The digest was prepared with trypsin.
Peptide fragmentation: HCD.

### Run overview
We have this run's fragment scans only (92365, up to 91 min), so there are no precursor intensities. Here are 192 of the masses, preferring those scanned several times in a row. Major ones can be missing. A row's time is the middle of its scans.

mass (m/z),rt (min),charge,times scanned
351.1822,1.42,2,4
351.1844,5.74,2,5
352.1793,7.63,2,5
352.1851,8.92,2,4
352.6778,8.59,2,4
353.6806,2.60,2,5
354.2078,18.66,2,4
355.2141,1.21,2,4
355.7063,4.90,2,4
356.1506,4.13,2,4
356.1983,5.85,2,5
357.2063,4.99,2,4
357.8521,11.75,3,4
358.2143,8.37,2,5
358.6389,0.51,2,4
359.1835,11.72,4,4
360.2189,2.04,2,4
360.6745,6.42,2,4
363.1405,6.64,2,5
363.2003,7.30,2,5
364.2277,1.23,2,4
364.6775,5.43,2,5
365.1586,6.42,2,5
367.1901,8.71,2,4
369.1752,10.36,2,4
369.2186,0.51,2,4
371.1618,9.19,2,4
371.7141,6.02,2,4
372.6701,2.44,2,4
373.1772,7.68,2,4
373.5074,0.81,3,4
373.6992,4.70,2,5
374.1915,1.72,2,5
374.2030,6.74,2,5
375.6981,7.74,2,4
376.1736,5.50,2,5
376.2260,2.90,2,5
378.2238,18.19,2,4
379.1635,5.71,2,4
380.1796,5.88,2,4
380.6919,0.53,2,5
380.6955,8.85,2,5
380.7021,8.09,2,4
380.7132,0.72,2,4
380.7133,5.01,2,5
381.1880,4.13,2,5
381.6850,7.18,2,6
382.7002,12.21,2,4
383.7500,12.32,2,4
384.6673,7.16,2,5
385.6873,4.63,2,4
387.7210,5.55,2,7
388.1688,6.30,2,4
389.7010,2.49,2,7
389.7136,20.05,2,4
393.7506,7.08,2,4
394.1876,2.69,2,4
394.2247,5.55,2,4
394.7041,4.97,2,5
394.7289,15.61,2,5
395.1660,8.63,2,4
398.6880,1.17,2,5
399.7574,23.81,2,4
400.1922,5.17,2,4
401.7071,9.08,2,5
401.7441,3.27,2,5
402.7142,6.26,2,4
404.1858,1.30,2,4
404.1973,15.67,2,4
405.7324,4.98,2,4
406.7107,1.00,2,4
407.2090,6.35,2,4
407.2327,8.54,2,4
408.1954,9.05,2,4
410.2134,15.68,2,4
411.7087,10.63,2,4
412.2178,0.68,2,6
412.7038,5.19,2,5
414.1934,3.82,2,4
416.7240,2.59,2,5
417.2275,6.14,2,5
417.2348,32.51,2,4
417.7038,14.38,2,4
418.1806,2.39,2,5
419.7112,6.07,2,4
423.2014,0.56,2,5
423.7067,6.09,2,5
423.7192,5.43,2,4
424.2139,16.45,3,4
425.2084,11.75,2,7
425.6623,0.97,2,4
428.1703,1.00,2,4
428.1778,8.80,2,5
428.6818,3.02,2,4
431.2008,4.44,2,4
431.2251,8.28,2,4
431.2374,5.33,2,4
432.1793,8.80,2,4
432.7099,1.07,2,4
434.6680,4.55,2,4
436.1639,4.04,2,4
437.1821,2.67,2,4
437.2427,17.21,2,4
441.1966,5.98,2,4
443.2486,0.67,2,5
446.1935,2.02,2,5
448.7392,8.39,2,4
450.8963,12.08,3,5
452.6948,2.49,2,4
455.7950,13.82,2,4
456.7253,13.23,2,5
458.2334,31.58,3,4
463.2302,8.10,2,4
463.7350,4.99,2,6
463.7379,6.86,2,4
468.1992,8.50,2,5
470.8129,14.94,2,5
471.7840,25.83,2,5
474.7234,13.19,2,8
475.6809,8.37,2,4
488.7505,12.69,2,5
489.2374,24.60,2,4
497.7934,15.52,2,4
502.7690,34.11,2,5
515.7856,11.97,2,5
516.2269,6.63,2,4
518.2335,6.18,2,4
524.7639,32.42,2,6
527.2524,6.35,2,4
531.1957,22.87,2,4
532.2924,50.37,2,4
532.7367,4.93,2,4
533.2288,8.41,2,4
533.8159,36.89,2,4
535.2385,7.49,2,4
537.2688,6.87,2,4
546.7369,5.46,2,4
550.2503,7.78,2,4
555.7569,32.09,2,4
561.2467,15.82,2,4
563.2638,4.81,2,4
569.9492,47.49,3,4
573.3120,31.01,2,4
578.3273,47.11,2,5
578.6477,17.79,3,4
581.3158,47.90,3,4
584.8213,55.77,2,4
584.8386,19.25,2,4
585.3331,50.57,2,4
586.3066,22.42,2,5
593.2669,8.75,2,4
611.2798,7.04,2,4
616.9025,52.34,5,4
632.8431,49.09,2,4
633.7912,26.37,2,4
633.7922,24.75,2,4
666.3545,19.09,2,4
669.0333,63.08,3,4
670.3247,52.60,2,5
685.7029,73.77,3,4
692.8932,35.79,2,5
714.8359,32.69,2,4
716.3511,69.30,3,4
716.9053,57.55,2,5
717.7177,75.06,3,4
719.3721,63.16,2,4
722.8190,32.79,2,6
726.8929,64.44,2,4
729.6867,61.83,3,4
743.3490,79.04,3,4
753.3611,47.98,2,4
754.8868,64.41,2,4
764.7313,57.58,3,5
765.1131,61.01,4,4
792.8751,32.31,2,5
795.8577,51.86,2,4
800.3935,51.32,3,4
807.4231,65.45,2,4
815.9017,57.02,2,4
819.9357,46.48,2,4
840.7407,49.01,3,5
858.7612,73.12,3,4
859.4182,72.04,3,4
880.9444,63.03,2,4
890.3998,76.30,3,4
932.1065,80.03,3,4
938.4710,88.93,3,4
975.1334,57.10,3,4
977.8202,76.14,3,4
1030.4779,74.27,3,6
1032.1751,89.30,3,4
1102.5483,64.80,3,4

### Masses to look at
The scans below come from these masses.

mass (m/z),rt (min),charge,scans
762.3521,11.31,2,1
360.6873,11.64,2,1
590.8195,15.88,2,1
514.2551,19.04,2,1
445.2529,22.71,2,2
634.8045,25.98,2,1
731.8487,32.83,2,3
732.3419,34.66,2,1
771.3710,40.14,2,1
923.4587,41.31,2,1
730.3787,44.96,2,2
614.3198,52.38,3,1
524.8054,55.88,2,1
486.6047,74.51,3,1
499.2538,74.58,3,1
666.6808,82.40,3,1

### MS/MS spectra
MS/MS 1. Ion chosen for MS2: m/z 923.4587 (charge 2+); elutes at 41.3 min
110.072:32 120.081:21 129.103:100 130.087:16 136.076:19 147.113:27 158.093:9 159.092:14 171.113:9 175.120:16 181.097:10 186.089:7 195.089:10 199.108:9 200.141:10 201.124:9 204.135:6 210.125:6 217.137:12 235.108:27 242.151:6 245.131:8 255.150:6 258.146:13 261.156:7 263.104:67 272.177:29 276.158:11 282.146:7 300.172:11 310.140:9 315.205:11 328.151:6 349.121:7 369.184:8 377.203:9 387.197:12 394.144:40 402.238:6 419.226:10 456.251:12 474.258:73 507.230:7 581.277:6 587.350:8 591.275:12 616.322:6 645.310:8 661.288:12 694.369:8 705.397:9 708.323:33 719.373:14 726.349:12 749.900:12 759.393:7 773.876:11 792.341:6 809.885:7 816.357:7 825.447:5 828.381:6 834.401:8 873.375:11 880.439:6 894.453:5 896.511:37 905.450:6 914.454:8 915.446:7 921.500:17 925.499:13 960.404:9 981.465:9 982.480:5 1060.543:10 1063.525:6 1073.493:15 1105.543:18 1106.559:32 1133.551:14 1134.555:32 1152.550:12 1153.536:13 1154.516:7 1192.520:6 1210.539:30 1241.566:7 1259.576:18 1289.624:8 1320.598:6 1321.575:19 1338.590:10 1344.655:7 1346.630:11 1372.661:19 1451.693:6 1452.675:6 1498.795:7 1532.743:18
Putative peptide: WISLGHGEYSEIPTEK
Match probability: 0.99
Fragment annotation: 147.113 = y1+, 276.158 = y2+, 377.203 = y3+, 474.258 = y4+, 587.350 = y5+, 1152.550 = y10+, 1289.624 = y11+, 645.310 = y11++, 1346.630 = y12+, 773.876 = y14++, 300.172 = b2+, 387.197 = b3+, 694.369 = b6+, 880.439 = b8+, 1259.576 = b11+, 1372.661 = b12+, 129.103 = y1-H2O+, 130.087 = y1-NH3+, 258.146 = y2-H2O+, 456.251 = y4-H2O+, 1134.555 = y10-H2O+, 1241.566 = b11-H2O+, 1451.693 = b13-H2O+, 726.349 = b13-H2O++, 272.177 = a2+, 914.454 = precursor-H2O++, 310.140 = int(PTE-H2O), 328.151 = int(PTE), 110.072 = immonium H, 136.076 = immonium Y, 159.092 = immonium W

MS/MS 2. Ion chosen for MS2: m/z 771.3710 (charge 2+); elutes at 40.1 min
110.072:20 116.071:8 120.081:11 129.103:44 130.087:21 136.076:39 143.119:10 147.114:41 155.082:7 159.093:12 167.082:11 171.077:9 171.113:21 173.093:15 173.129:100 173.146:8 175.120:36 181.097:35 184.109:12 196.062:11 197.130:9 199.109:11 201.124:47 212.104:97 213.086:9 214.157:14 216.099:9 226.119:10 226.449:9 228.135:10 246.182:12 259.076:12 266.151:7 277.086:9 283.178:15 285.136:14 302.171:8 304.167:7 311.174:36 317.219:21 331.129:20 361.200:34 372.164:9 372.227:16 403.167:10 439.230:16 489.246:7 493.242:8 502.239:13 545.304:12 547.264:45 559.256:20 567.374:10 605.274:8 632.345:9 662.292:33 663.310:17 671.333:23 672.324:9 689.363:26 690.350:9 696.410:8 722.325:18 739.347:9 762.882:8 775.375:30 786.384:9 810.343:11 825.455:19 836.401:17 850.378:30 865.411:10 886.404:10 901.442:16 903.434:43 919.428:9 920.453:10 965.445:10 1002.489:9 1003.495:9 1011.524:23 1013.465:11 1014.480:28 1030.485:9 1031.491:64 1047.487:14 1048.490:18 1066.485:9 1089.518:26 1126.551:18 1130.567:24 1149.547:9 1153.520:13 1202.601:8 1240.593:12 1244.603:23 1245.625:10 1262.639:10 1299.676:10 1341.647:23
Putative peptide: EAPNVQQIDGEWR
Match probability: 0.99
Fragment annotation: 175.120 = y1+, 361.200 = y2+, 547.264 = y4+, 662.292 = y5+, 775.375 = y6+, 903.434 = y7+, 1031.491 = y8+, 1130.567 = y9+, 1244.603 = y10+, 1341.647 = y11+, 671.333 = y11++, 886.404 = y7-NH3+, 1014.480 = y8-NH3+, 493.242 = b5-H2O+, 173.093 = a2+, 311.174 = int(PNV), 439.230 = int(PNVQ), 159.093 = immonium W
Looks chimeric with: SLTNDWEEHLAVK (2+, m/z 771.38): 147.114 = y1+, 201.124 = b2+, 246.182 = y2+, 302.171 = b3+, 317.219 = y3+, 696.410 = y6+, 1011.524 = y8+, 1126.551 = y9+, 1240.593 = y10+

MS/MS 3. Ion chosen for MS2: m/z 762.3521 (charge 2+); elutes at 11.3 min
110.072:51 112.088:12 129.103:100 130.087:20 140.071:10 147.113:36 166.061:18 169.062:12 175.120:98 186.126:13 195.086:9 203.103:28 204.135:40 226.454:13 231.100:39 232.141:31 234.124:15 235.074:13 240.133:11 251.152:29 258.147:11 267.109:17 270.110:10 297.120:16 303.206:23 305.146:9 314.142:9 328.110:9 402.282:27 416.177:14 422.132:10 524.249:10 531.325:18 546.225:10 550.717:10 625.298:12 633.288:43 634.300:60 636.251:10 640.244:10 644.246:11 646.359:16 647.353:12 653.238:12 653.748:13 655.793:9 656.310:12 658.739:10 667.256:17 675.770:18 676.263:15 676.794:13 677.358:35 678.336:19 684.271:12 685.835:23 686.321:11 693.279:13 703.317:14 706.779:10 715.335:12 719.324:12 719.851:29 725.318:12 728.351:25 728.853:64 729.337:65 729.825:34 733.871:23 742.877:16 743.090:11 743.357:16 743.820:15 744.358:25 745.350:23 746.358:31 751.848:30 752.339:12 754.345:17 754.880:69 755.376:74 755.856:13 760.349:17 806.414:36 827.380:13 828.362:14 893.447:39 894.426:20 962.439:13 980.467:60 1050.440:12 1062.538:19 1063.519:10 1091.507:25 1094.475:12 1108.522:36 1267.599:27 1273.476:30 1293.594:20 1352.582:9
Putative peptide: TEGQQSSESSGTIGR
Match probability: 0.99
Fragment annotation: 175.120 = y1+, 232.141 = y2+, 677.358 = y7+, 806.414 = y8+, 893.447 = y9+, 980.467 = y10+, 1108.522 = y11+, 1293.594 = y13+, 231.100 = b2+, 416.177 = b4+, 962.439 = y10-H2O+, 1091.507 = y11-NH3+, 703.317 = y14-NH3++, 270.110 = b3-H2O+, 203.103 = a2+, 112.088 = immonium R-NH3

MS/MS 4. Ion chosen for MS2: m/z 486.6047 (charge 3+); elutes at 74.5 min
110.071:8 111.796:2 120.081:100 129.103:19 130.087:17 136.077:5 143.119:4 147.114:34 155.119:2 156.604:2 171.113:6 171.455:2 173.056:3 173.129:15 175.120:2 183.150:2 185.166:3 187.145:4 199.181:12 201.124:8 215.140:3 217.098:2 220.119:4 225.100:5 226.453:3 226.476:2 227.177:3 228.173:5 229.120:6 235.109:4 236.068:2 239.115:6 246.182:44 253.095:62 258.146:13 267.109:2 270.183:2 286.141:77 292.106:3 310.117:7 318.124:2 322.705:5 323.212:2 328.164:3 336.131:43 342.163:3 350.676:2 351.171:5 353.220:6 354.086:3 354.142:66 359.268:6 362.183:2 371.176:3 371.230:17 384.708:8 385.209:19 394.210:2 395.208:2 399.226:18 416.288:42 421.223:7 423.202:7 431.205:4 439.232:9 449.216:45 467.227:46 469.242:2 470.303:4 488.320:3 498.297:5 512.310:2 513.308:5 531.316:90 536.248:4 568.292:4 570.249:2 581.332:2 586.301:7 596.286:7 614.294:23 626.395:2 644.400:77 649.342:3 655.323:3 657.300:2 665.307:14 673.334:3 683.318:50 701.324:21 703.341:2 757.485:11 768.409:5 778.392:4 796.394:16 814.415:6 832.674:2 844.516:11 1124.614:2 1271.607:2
Putative peptide: DHTLFSLIDGLVK
Match probability: 0.50
Runners-up: DHTIFSLIDGLVK 0.50
The I/L forms fit the peaks equally well.
Fragment annotation (best match): 147.114 = y1+, 246.182 = y2+, 359.268 = y3+, 416.288 = y4+, 531.316 = y5+, 644.400 = y6+, 322.705 = y6++, 757.485 = y7+, 844.516 = y8+, 253.095 = b2+, 354.142 = b3+, 467.227 = b4+, 614.294 = b5+, 701.324 = b6+, 351.171 = b6++, 814.415 = b7+, 129.103 = y1-H2O+, 130.087 = y1-NH3+, 228.173 = y2-H2O+, 513.308 = y5-H2O+, 626.395 = y6-H2O+, 336.131 = b3-H2O+, 449.216 = b4-H2O+, 596.286 = b5-H2O+, 683.318 = b6-H2O+, 342.163 = b6-H2O++, 225.100 = a2+, 439.232 = a4+, 586.301 = a5+, 673.334 = a6+, 143.119 = int(GL-CO), 171.113 = int(GL), 173.056 = int(DG), 173.129 = int(SL-CO), 187.145 = int(TL-CO), 199.181 = int(LI-CO), 201.124 = int(SL), 215.140 = int(TL), 217.098 = int(FS-H2O), 227.177 = int(LI), 229.120 = int(ID), 235.109 = int(FS), 239.115 = int(HT), 270.183 = int(GLV), 286.141 = int(IDG), 385.209 = int(DGLV), 399.226 = int(LIDG), 110.071 = immonium H, 120.081 = immonium F

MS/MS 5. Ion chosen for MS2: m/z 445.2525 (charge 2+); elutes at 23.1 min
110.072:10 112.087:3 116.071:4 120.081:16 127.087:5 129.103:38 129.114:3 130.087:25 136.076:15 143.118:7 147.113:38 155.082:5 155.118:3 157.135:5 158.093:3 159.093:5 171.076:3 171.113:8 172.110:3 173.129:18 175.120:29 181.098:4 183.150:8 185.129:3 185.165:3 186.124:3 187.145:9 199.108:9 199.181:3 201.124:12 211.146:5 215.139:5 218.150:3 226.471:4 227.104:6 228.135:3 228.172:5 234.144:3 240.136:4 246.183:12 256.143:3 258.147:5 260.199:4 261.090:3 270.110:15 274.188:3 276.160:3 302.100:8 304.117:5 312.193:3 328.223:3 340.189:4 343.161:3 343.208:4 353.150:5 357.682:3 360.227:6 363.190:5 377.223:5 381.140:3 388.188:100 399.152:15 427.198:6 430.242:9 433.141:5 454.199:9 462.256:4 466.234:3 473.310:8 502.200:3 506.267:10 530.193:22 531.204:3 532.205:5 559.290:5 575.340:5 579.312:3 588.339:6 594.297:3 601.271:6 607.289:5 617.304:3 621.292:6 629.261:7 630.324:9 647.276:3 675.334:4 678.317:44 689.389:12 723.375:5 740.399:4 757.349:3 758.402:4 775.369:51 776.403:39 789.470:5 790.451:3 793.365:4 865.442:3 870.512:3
Putative peptide: ISTDLNVK
Match probability: 0.90
Runners-up: LSTDLNVK 0.05
The I/L forms fit the peaks equally well.
Fragment annotation (best match): 147.113 = y1+, 246.183 = y2+, 360.227 = y3+, 473.310 = y4+, 588.339 = y5+, 689.389 = y6+, 201.124 = b2+, 129.103 = y1-H2O+, 130.087 = y1-NH3+, 228.172 = y2-H2O+, 758.402 = y7-H2O+, 173.129 = a2+, 304.117 = int(STD), 343.161 = int(DLN)

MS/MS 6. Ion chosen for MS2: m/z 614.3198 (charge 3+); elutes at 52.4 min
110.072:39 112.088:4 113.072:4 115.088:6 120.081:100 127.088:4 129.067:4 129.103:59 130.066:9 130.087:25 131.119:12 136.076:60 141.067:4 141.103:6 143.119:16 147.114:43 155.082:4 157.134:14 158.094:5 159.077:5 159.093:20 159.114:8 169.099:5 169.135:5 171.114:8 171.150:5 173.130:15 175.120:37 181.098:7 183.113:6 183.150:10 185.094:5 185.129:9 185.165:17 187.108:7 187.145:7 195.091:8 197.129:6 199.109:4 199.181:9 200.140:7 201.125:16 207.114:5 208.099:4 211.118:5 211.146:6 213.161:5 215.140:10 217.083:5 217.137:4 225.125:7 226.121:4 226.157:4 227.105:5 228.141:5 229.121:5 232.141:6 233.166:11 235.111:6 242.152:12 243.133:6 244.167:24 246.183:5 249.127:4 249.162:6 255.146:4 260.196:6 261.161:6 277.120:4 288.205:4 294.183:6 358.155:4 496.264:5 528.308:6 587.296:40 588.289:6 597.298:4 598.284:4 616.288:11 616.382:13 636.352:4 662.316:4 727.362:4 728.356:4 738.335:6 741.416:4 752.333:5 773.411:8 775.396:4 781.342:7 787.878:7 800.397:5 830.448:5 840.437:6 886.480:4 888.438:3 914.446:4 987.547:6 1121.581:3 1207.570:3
Putative peptide: LQTDVYNTLRDEFVK
Match probability: 0.40
Fragment annotation: 147.114 = y1+, 246.183 = y2+, 197.129 = y3++, 800.397 = y13++, 242.152 = b2+, 129.103 = y1-H2O+, 130.087 = y1-NH3+, 225.125 = b2-NH3+, 112.088 = immonium R-NH3, 120.081 = immonium F, 136.076 = immonium Y

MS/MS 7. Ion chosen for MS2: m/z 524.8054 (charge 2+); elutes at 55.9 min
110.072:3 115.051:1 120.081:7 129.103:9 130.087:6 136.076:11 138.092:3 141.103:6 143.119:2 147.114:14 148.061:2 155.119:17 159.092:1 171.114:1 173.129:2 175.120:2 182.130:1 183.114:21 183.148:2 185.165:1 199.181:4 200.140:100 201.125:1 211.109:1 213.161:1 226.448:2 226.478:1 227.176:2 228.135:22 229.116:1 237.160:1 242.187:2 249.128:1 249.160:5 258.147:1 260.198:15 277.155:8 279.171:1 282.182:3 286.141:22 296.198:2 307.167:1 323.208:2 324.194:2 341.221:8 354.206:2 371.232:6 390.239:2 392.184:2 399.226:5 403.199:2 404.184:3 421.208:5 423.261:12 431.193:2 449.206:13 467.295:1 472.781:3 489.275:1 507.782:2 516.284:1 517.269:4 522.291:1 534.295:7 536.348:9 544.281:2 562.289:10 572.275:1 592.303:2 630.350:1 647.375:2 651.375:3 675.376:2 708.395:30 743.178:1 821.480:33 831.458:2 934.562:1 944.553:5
Putative peptide: NLLGDLYLK
Match probability: 0.99
Fragment annotation: 147.114 = y1+, 260.198 = y2+, 423.261 = y3+, 536.348 = y4+, 651.375 = y5+, 708.395 = y6+, 821.480 = y7+, 934.562 = y8+, 228.135 = b2+, 341.221 = b3+, 129.103 = y1-H2O+, 130.087 = y1-NH3+, 242.187 = y2-H2O+, 211.109 = b2-NH3+, 323.208 = b3-H2O+, 324.194 = b3-NH3+, 200.140 = a2+, 143.119 = int(LG-CO), 171.114 = int(LG), 199.181 = int(LL-CO), 227.176 = int(LL), 249.160 = int(LY-CO), 277.155 = int(LY), 286.141 = int(LGD), 390.239 = int(LYL), 392.184 = int(DLY), 399.226 = int(LLGD), 449.206 = int(GDLY), 136.076 = immonium Y

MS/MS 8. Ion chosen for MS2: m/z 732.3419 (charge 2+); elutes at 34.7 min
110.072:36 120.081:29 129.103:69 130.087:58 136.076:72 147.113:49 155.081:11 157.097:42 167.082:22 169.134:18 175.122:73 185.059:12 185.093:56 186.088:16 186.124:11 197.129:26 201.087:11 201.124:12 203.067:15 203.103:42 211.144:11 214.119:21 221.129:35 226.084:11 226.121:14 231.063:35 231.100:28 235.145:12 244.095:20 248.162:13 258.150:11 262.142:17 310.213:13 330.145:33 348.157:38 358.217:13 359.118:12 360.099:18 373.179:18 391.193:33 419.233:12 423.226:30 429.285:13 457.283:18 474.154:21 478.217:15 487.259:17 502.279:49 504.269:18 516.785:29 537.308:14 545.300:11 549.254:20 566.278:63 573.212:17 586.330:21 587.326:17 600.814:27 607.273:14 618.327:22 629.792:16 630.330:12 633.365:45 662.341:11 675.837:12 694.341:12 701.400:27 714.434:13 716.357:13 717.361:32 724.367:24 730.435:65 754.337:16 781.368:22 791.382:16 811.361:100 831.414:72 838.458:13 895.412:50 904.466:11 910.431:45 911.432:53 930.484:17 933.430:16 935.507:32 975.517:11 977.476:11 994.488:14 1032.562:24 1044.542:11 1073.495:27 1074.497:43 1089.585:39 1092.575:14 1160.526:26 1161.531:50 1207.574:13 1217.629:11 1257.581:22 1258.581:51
Putative peptide: TEEEAIELAN(deam)DTK
Match probability: 0.85
Fragment annotation: 147.113 = y1+, 248.162 = y2+, 478.217 = y4+, 549.254 = y5+, 662.341 = y6+, 791.382 = y7+, 904.466 = y8+, 231.100 = b2+, 129.103 = y1-H2O+, 130.087 = y1-NH3+, 203.103 = a2+

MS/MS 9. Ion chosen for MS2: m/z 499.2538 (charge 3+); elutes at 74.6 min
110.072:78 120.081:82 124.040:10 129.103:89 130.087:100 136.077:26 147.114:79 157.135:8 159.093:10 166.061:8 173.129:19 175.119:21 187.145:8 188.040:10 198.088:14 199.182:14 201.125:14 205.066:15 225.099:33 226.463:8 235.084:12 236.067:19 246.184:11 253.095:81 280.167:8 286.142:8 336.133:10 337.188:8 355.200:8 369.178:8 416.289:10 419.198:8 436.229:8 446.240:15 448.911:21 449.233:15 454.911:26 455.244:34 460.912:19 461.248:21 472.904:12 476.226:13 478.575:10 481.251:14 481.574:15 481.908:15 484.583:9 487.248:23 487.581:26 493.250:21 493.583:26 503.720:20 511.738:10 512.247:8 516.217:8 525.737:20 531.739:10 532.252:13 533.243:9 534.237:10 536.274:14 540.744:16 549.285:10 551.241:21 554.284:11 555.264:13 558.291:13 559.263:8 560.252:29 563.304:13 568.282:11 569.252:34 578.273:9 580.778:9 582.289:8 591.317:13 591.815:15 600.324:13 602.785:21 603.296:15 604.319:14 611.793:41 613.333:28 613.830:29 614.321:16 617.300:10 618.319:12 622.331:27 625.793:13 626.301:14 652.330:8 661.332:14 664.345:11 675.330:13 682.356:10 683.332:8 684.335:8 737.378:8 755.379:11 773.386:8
Putative peptide: DHTLFSLIDGLVK, carrying a calcium ion in place of two protons (+37.947 Da) at an undetermined site
Match probability: 0.45
Runners-up: DHTIFSLIDGLVK + a calcium ion in place of two protons (+37.947 Da) (site open) 0.45
The I/L forms fit the peaks equally well.
Fragment annotation (best match): 147.114 = y1+, 246.184 = y2+, 416.289 = y4+, 569.252 = y5+, 682.356 = y6+, 622.331 = y11++, 460.912 = y12+++, 253.095 = b2+, 540.744 = b9++, 625.793 = b11++, 675.330 = b12++, 129.103 = y1-H2O+, 130.087 = y1-NH3+, 551.241 = y5-H2O+, 664.345 = y6-H2O+, 563.304 = y10-NH3++, 613.333 = y11-H2O++, 613.830 = y11-NH3++, 235.084 = b2-H2O+, 336.133 = b3-H2O+, 455.244 = b8-H2O++, 531.739 = b9-H2O++, 560.252 = b10-H2O++, 225.099 = a2+, 493.250 = precursor-H2O+++, 493.583 = precursor-NH3+++, 173.129 = int(SL-CO), 201.125 = int(SL), 110.072 = immonium H, 120.081 = immonium F, 461.248 = y12+++ 13C

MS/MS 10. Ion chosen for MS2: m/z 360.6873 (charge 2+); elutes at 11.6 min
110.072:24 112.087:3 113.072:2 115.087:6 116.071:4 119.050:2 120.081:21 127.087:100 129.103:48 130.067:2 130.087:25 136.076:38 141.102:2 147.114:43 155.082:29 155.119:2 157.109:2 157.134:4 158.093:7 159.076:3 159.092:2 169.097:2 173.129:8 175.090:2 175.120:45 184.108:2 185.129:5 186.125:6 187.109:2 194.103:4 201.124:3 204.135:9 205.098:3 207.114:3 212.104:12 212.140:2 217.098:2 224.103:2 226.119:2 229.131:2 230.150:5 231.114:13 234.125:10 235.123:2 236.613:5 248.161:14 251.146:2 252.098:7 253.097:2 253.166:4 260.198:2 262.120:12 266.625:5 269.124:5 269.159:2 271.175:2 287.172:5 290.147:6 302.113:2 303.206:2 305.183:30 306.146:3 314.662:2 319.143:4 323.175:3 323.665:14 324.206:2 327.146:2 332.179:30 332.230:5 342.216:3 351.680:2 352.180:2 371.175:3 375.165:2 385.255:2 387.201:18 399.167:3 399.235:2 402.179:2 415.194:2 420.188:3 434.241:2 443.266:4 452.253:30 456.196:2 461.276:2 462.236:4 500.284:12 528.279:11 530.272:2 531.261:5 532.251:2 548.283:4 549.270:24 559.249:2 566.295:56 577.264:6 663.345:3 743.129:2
Putative peptide: GPNFGTK
Match probability: 0.99
Fragment annotation: 147.114 = y1+, 248.161 = y2+, 305.183 = y3+, 452.253 = y4+, 566.295 = y5+, 663.345 = y6+, 332.179 = y6++, 155.082 = b2+, 269.124 = b3+, 129.103 = y1-H2O+, 130.087 = y1-NH3+, 230.150 = y2-H2O+, 287.172 = y3-H2O+, 434.241 = y4-H2O+, 548.283 = y5-H2O+, 549.270 = y5-NH3+, 323.175 = y6-H2O++, 323.665 = y6-NH3++, 252.098 = b3-NH3+, 399.167 = b4-NH3+, 127.087 = a2+, 351.680 = precursor-H2O++, 352.180 = precursor-NH3++, 159.076 = int(GT), 184.108 = int(PN-CO), 205.098 = int(FG), 212.104 = int(PN), 234.125 = int(NF-CO), 262.120 = int(NF), 306.146 = int(FGT), 319.143 = int(NFG), 420.188 = int(NFGT), 120.081 = immonium F

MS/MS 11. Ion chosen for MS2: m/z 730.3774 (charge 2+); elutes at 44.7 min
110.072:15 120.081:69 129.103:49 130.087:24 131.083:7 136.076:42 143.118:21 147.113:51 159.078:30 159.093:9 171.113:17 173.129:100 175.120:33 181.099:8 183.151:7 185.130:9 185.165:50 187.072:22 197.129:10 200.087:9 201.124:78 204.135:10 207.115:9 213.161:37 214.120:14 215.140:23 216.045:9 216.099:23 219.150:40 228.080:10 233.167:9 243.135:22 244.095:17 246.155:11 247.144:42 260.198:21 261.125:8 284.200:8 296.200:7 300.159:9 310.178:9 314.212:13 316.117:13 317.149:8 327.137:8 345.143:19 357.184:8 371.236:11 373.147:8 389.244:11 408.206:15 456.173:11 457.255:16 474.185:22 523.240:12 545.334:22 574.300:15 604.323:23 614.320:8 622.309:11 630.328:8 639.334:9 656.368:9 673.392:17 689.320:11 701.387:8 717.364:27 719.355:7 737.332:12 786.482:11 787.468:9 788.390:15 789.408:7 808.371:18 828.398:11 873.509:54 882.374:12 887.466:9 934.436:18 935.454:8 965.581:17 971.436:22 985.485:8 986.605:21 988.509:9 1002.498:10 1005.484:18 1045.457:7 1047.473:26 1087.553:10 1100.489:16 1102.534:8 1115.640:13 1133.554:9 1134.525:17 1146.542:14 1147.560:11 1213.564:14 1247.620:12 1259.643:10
Putative peptide: TVIVSN(deam)QPYFYK
Match probability: 0.90
Runners-up: TVIVSNQ(deam)PYFYK 0.05
Positional isomers that this scan does not fully resolve.
Fragment annotation (best match): 147.113 = y1+, 310.178 = y2+, 717.364 = y5+, 1047.473 = y8+, 1146.542 = y9+, 1259.643 = y10+, 630.328 = y10++, 201.124 = b2+, 314.212 = b3+, 129.103 = y1-H2O+, 130.087 = y1-NH3+, 828.398 = y6-NH3+, 296.200 = b3-H2O+, 985.485 = b9-H2O+, 1133.554 = b10-NH3+, 173.129 = a2+, 120.081 = immonium F, 136.076 = immonium Y

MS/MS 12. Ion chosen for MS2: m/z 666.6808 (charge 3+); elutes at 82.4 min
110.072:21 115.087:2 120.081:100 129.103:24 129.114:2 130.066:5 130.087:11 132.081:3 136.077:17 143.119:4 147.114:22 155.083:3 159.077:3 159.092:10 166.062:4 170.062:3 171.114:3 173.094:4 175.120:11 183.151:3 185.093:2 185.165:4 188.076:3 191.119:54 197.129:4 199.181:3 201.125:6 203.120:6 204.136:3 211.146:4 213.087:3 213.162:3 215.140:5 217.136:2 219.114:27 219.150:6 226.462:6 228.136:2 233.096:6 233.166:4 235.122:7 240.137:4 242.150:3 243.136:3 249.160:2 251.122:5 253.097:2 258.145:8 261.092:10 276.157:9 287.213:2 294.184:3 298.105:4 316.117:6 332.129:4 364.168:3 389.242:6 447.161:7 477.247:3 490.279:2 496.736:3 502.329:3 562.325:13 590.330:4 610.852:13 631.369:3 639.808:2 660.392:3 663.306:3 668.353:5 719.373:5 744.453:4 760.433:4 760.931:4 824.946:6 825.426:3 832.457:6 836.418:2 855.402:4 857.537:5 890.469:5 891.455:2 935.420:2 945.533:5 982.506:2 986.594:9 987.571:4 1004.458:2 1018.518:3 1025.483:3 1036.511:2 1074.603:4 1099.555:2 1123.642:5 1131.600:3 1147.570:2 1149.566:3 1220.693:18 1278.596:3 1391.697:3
Putative peptide: AFMEADLPHELIELLEK
Match probability: 0.99
Fragment annotation: 147.114 = y1+, 276.157 = y2+, 389.242 = y3+, 502.329 = y4+, 631.369 = y5+, 744.453 = y6+, 857.537 = y7+, 1123.642 = y9+, 562.325 = y9++, 1220.693 = y10+, 610.852 = y10++, 760.433 = y13++, 824.946 = y14++, 890.469 = y15++, 219.114 = b2+, 129.103 = y1-H2O+, 130.087 = y1-NH3+, 258.145 = y2-H2O+, 191.119 = a2+, 183.151 = int(LP-CO), 211.146 = int(LP), 215.140 = int(EL-CO), 233.096 = int(ME-CO), 235.122 = int(PH), 243.136 = int(EL), 261.092 = int(ME), 298.105 = int(EAD-H2O), 316.117 = int(EAD), 332.129 = int(MEA), 477.247 = int(LPHE), 590.330 = int(PHELI), 719.373 = int(PHELIE), 110.072 = immonium H, 120.081 = immonium F, 760.931 = y13++ 13C

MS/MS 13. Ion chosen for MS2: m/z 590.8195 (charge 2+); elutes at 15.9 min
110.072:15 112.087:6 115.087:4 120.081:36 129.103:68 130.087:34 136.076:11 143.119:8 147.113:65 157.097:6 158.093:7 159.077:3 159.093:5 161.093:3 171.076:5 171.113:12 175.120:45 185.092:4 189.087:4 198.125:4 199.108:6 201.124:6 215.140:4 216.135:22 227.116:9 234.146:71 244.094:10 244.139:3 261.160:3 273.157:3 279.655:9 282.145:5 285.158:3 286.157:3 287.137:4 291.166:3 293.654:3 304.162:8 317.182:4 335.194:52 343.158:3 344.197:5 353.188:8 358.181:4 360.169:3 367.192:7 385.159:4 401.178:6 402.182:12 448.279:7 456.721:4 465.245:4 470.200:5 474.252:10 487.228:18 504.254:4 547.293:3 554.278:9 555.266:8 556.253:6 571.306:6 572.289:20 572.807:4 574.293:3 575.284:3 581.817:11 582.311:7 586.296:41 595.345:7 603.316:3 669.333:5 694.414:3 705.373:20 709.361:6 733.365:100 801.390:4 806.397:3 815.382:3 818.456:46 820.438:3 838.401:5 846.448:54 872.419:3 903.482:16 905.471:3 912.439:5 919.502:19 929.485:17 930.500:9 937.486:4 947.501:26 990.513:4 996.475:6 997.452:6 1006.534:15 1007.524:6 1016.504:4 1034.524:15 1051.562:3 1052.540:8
Putative peptide: SRNEVFITSK
Match probability: 0.99
Fragment annotation: 147.113 = y1+, 234.146 = y2+, 335.194 = y3+, 448.279 = y4+, 595.345 = y5+, 694.414 = y6+, 937.486 = y8+, 244.139 = b2+, 358.181 = b3+, 487.228 = b4+, 586.296 = b5+, 293.654 = b5++, 733.365 = b6+, 367.192 = b6++, 846.448 = b7+, 947.501 = b8+, 474.252 = b8++, 1034.524 = b9+, 129.103 = y1-H2O+, 130.087 = y1-NH3+, 216.135 = y2-H2O+, 317.182 = y3-H2O+, 919.502 = y8-H2O+, 227.116 = b2-NH3+, 470.200 = b4-NH3+, 929.485 = b8-H2O+, 465.245 = b8-H2O++, 1016.504 = b9-H2O+, 705.373 = a6+, 818.456 = a7+, 1006.534 = a9+, 581.817 = precursor-H2O++, 582.311 = precursor-NH3++, 161.093 = int(TS-CO), 171.076 = int(TS-H2O), 189.087 = int(TS), 215.140 = int(IT), 244.094 = int(NE), 261.160 = int(FI), 112.087 = immonium R-NH3, 120.081 = immonium F

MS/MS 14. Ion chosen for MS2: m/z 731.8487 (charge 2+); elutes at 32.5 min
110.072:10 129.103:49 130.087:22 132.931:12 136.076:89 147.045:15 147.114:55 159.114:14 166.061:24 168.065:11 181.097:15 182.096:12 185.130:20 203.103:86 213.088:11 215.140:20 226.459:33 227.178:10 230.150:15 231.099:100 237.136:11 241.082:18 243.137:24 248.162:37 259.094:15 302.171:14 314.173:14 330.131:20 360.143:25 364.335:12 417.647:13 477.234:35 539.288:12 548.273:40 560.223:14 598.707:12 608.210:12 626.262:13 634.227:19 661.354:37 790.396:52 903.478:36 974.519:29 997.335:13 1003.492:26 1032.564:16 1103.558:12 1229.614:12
Against scan 8, the neutral mass is about 0.99 Da lighter. Recurring here: scan 8's b2+, y1+ and y2+. Shifted by that mass: scan 8's y4+ to 477.234, y5+ to 548.273, y6+ to 661.354, y7+ to 790.396, y8+ to 903.478.
Putative peptide: TEEEAIELANDTK
Match probability: 0.99
Fragment annotation: 147.114 = y1+, 248.162 = y2+, 477.234 = y4+, 548.273 = y5+, 661.354 = y6+, 790.396 = y7+, 903.478 = y8+, 974.519 = y9+, 1103.558 = y10+, 231.099 = b2+, 360.143 = b3+, 560.223 = b5+, 129.103 = y1-H2O+, 130.087 = y1-NH3+, 230.150 = y2-H2O+, 213.088 = b2-H2O+, 203.103 = a2+, 185.130 = int(AI), 215.140 = int(IE-CO), 241.082 = int(EE-H2O), 243.137 = int(IE), 259.094 = int(EE), 314.173 = int(EAI), 330.131 = int(EEA)

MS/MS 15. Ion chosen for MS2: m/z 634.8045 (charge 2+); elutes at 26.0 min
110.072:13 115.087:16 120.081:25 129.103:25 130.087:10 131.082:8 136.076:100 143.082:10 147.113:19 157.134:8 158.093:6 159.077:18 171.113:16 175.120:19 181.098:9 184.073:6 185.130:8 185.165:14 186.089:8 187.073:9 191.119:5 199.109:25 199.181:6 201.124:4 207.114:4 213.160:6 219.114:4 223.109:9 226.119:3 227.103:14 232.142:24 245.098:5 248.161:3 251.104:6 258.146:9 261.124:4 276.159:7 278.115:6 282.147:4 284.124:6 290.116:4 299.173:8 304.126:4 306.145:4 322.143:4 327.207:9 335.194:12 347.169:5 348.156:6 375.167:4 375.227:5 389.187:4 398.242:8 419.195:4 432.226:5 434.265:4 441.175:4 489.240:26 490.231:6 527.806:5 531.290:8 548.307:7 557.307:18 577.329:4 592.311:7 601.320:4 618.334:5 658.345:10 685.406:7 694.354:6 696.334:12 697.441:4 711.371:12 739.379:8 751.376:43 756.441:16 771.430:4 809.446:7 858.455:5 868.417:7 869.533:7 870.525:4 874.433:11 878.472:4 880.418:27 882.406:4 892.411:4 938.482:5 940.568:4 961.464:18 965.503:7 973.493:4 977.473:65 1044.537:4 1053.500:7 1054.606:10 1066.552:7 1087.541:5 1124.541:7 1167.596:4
Putative peptide: GSGEEIGTYVEK
Match probability: 0.85
Fragment annotation: 147.113 = y1+, 276.159 = y2+, 375.227 = y3+, 809.446 = y7+, 938.482 = y8+, 1124.541 = y10+, 129.103 = y1-H2O+, 130.087 = y1-NH3+, 258.146 = y2-H2O+, 184.073 = b3-H2O+, 136.076 = immonium Y
Looks chimeric with: VINALAKPIDGR (2+, m/z 633.88): 175.120 = y1+, 213.160 = b2+, 232.142 = y2+, 327.207 = b3+, 347.169 = y3+, 398.242 = b4+, 557.307 = y5+, 685.406 = y6+, 756.441 = y7+, 940.568 = y9+, 1054.606 = y10+

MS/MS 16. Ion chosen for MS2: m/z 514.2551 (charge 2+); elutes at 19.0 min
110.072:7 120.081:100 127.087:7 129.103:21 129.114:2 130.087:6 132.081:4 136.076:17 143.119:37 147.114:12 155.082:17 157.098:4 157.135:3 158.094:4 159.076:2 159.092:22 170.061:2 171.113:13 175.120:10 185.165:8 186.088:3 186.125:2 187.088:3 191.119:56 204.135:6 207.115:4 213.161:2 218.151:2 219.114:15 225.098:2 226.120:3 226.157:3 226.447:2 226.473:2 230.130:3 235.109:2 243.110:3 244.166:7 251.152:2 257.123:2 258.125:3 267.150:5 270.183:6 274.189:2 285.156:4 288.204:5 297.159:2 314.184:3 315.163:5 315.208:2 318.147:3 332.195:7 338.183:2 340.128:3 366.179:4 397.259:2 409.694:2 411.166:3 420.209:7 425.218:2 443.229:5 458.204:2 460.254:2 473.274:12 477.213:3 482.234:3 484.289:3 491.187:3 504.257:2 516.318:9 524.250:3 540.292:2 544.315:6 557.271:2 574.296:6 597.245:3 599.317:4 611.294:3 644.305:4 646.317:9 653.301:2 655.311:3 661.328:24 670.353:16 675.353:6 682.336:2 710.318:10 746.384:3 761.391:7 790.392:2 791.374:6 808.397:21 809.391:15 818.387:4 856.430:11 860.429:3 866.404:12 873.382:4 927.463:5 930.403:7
Putative peptide: AFFSNQQGK picked at isotope +1
Match probability: 0.99
Fragment annotation: 147.114 = y1+, 204.135 = y2+, 332.195 = y3+, 460.254 = y4+, 574.296 = y5+, 661.328 = y6+, 808.397 = y7+, 219.114 = b2+, 366.179 = b3+, 129.103 = y1-H2O+, 130.087 = y1-NH3+, 186.125 = y2-H2O+, 314.184 = y3-H2O+, 315.163 = y3-NH3+, 443.229 = y4-NH3+, 557.271 = y5-NH3+, 644.305 = y6-NH3+, 790.392 = y7-H2O+, 791.374 = y7-NH3+, 191.119 = a2+, 458.204 = int(SNQQ), 477.213 = int(FSNQ), 120.081 = immonium F

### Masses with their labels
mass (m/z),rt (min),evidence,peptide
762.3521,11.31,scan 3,TEGQQSSESSGTIGR
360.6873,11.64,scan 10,GPNFGTK
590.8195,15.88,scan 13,SRNEVFITSK
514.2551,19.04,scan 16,AFFSNQQGK picked at isotope +1
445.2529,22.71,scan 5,ISTDLNVK
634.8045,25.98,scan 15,GSGEEIGTYVEK
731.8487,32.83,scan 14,TEEEAIELANDTK
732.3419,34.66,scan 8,TEEEAIELAN(deam)DTK
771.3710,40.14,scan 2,EAPNVQQIDGEWR
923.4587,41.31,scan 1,WISLGHGEYSEIPTEK
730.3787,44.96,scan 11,TVIVSN(deam)QPYFYK (site uncertain)
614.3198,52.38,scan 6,LQTDVYNTLRDEFVK (only a guess)
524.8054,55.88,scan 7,NLLGDLYLK
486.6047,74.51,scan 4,DHTLFSLIDGLVK (I or L uncertain)
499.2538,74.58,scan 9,DHTLFSLIDGLVK + a calcium ion in place of two protons (+37.947 Da) (site open) (I or L uncertain)
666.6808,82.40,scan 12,AFMEADLPHELIELLEK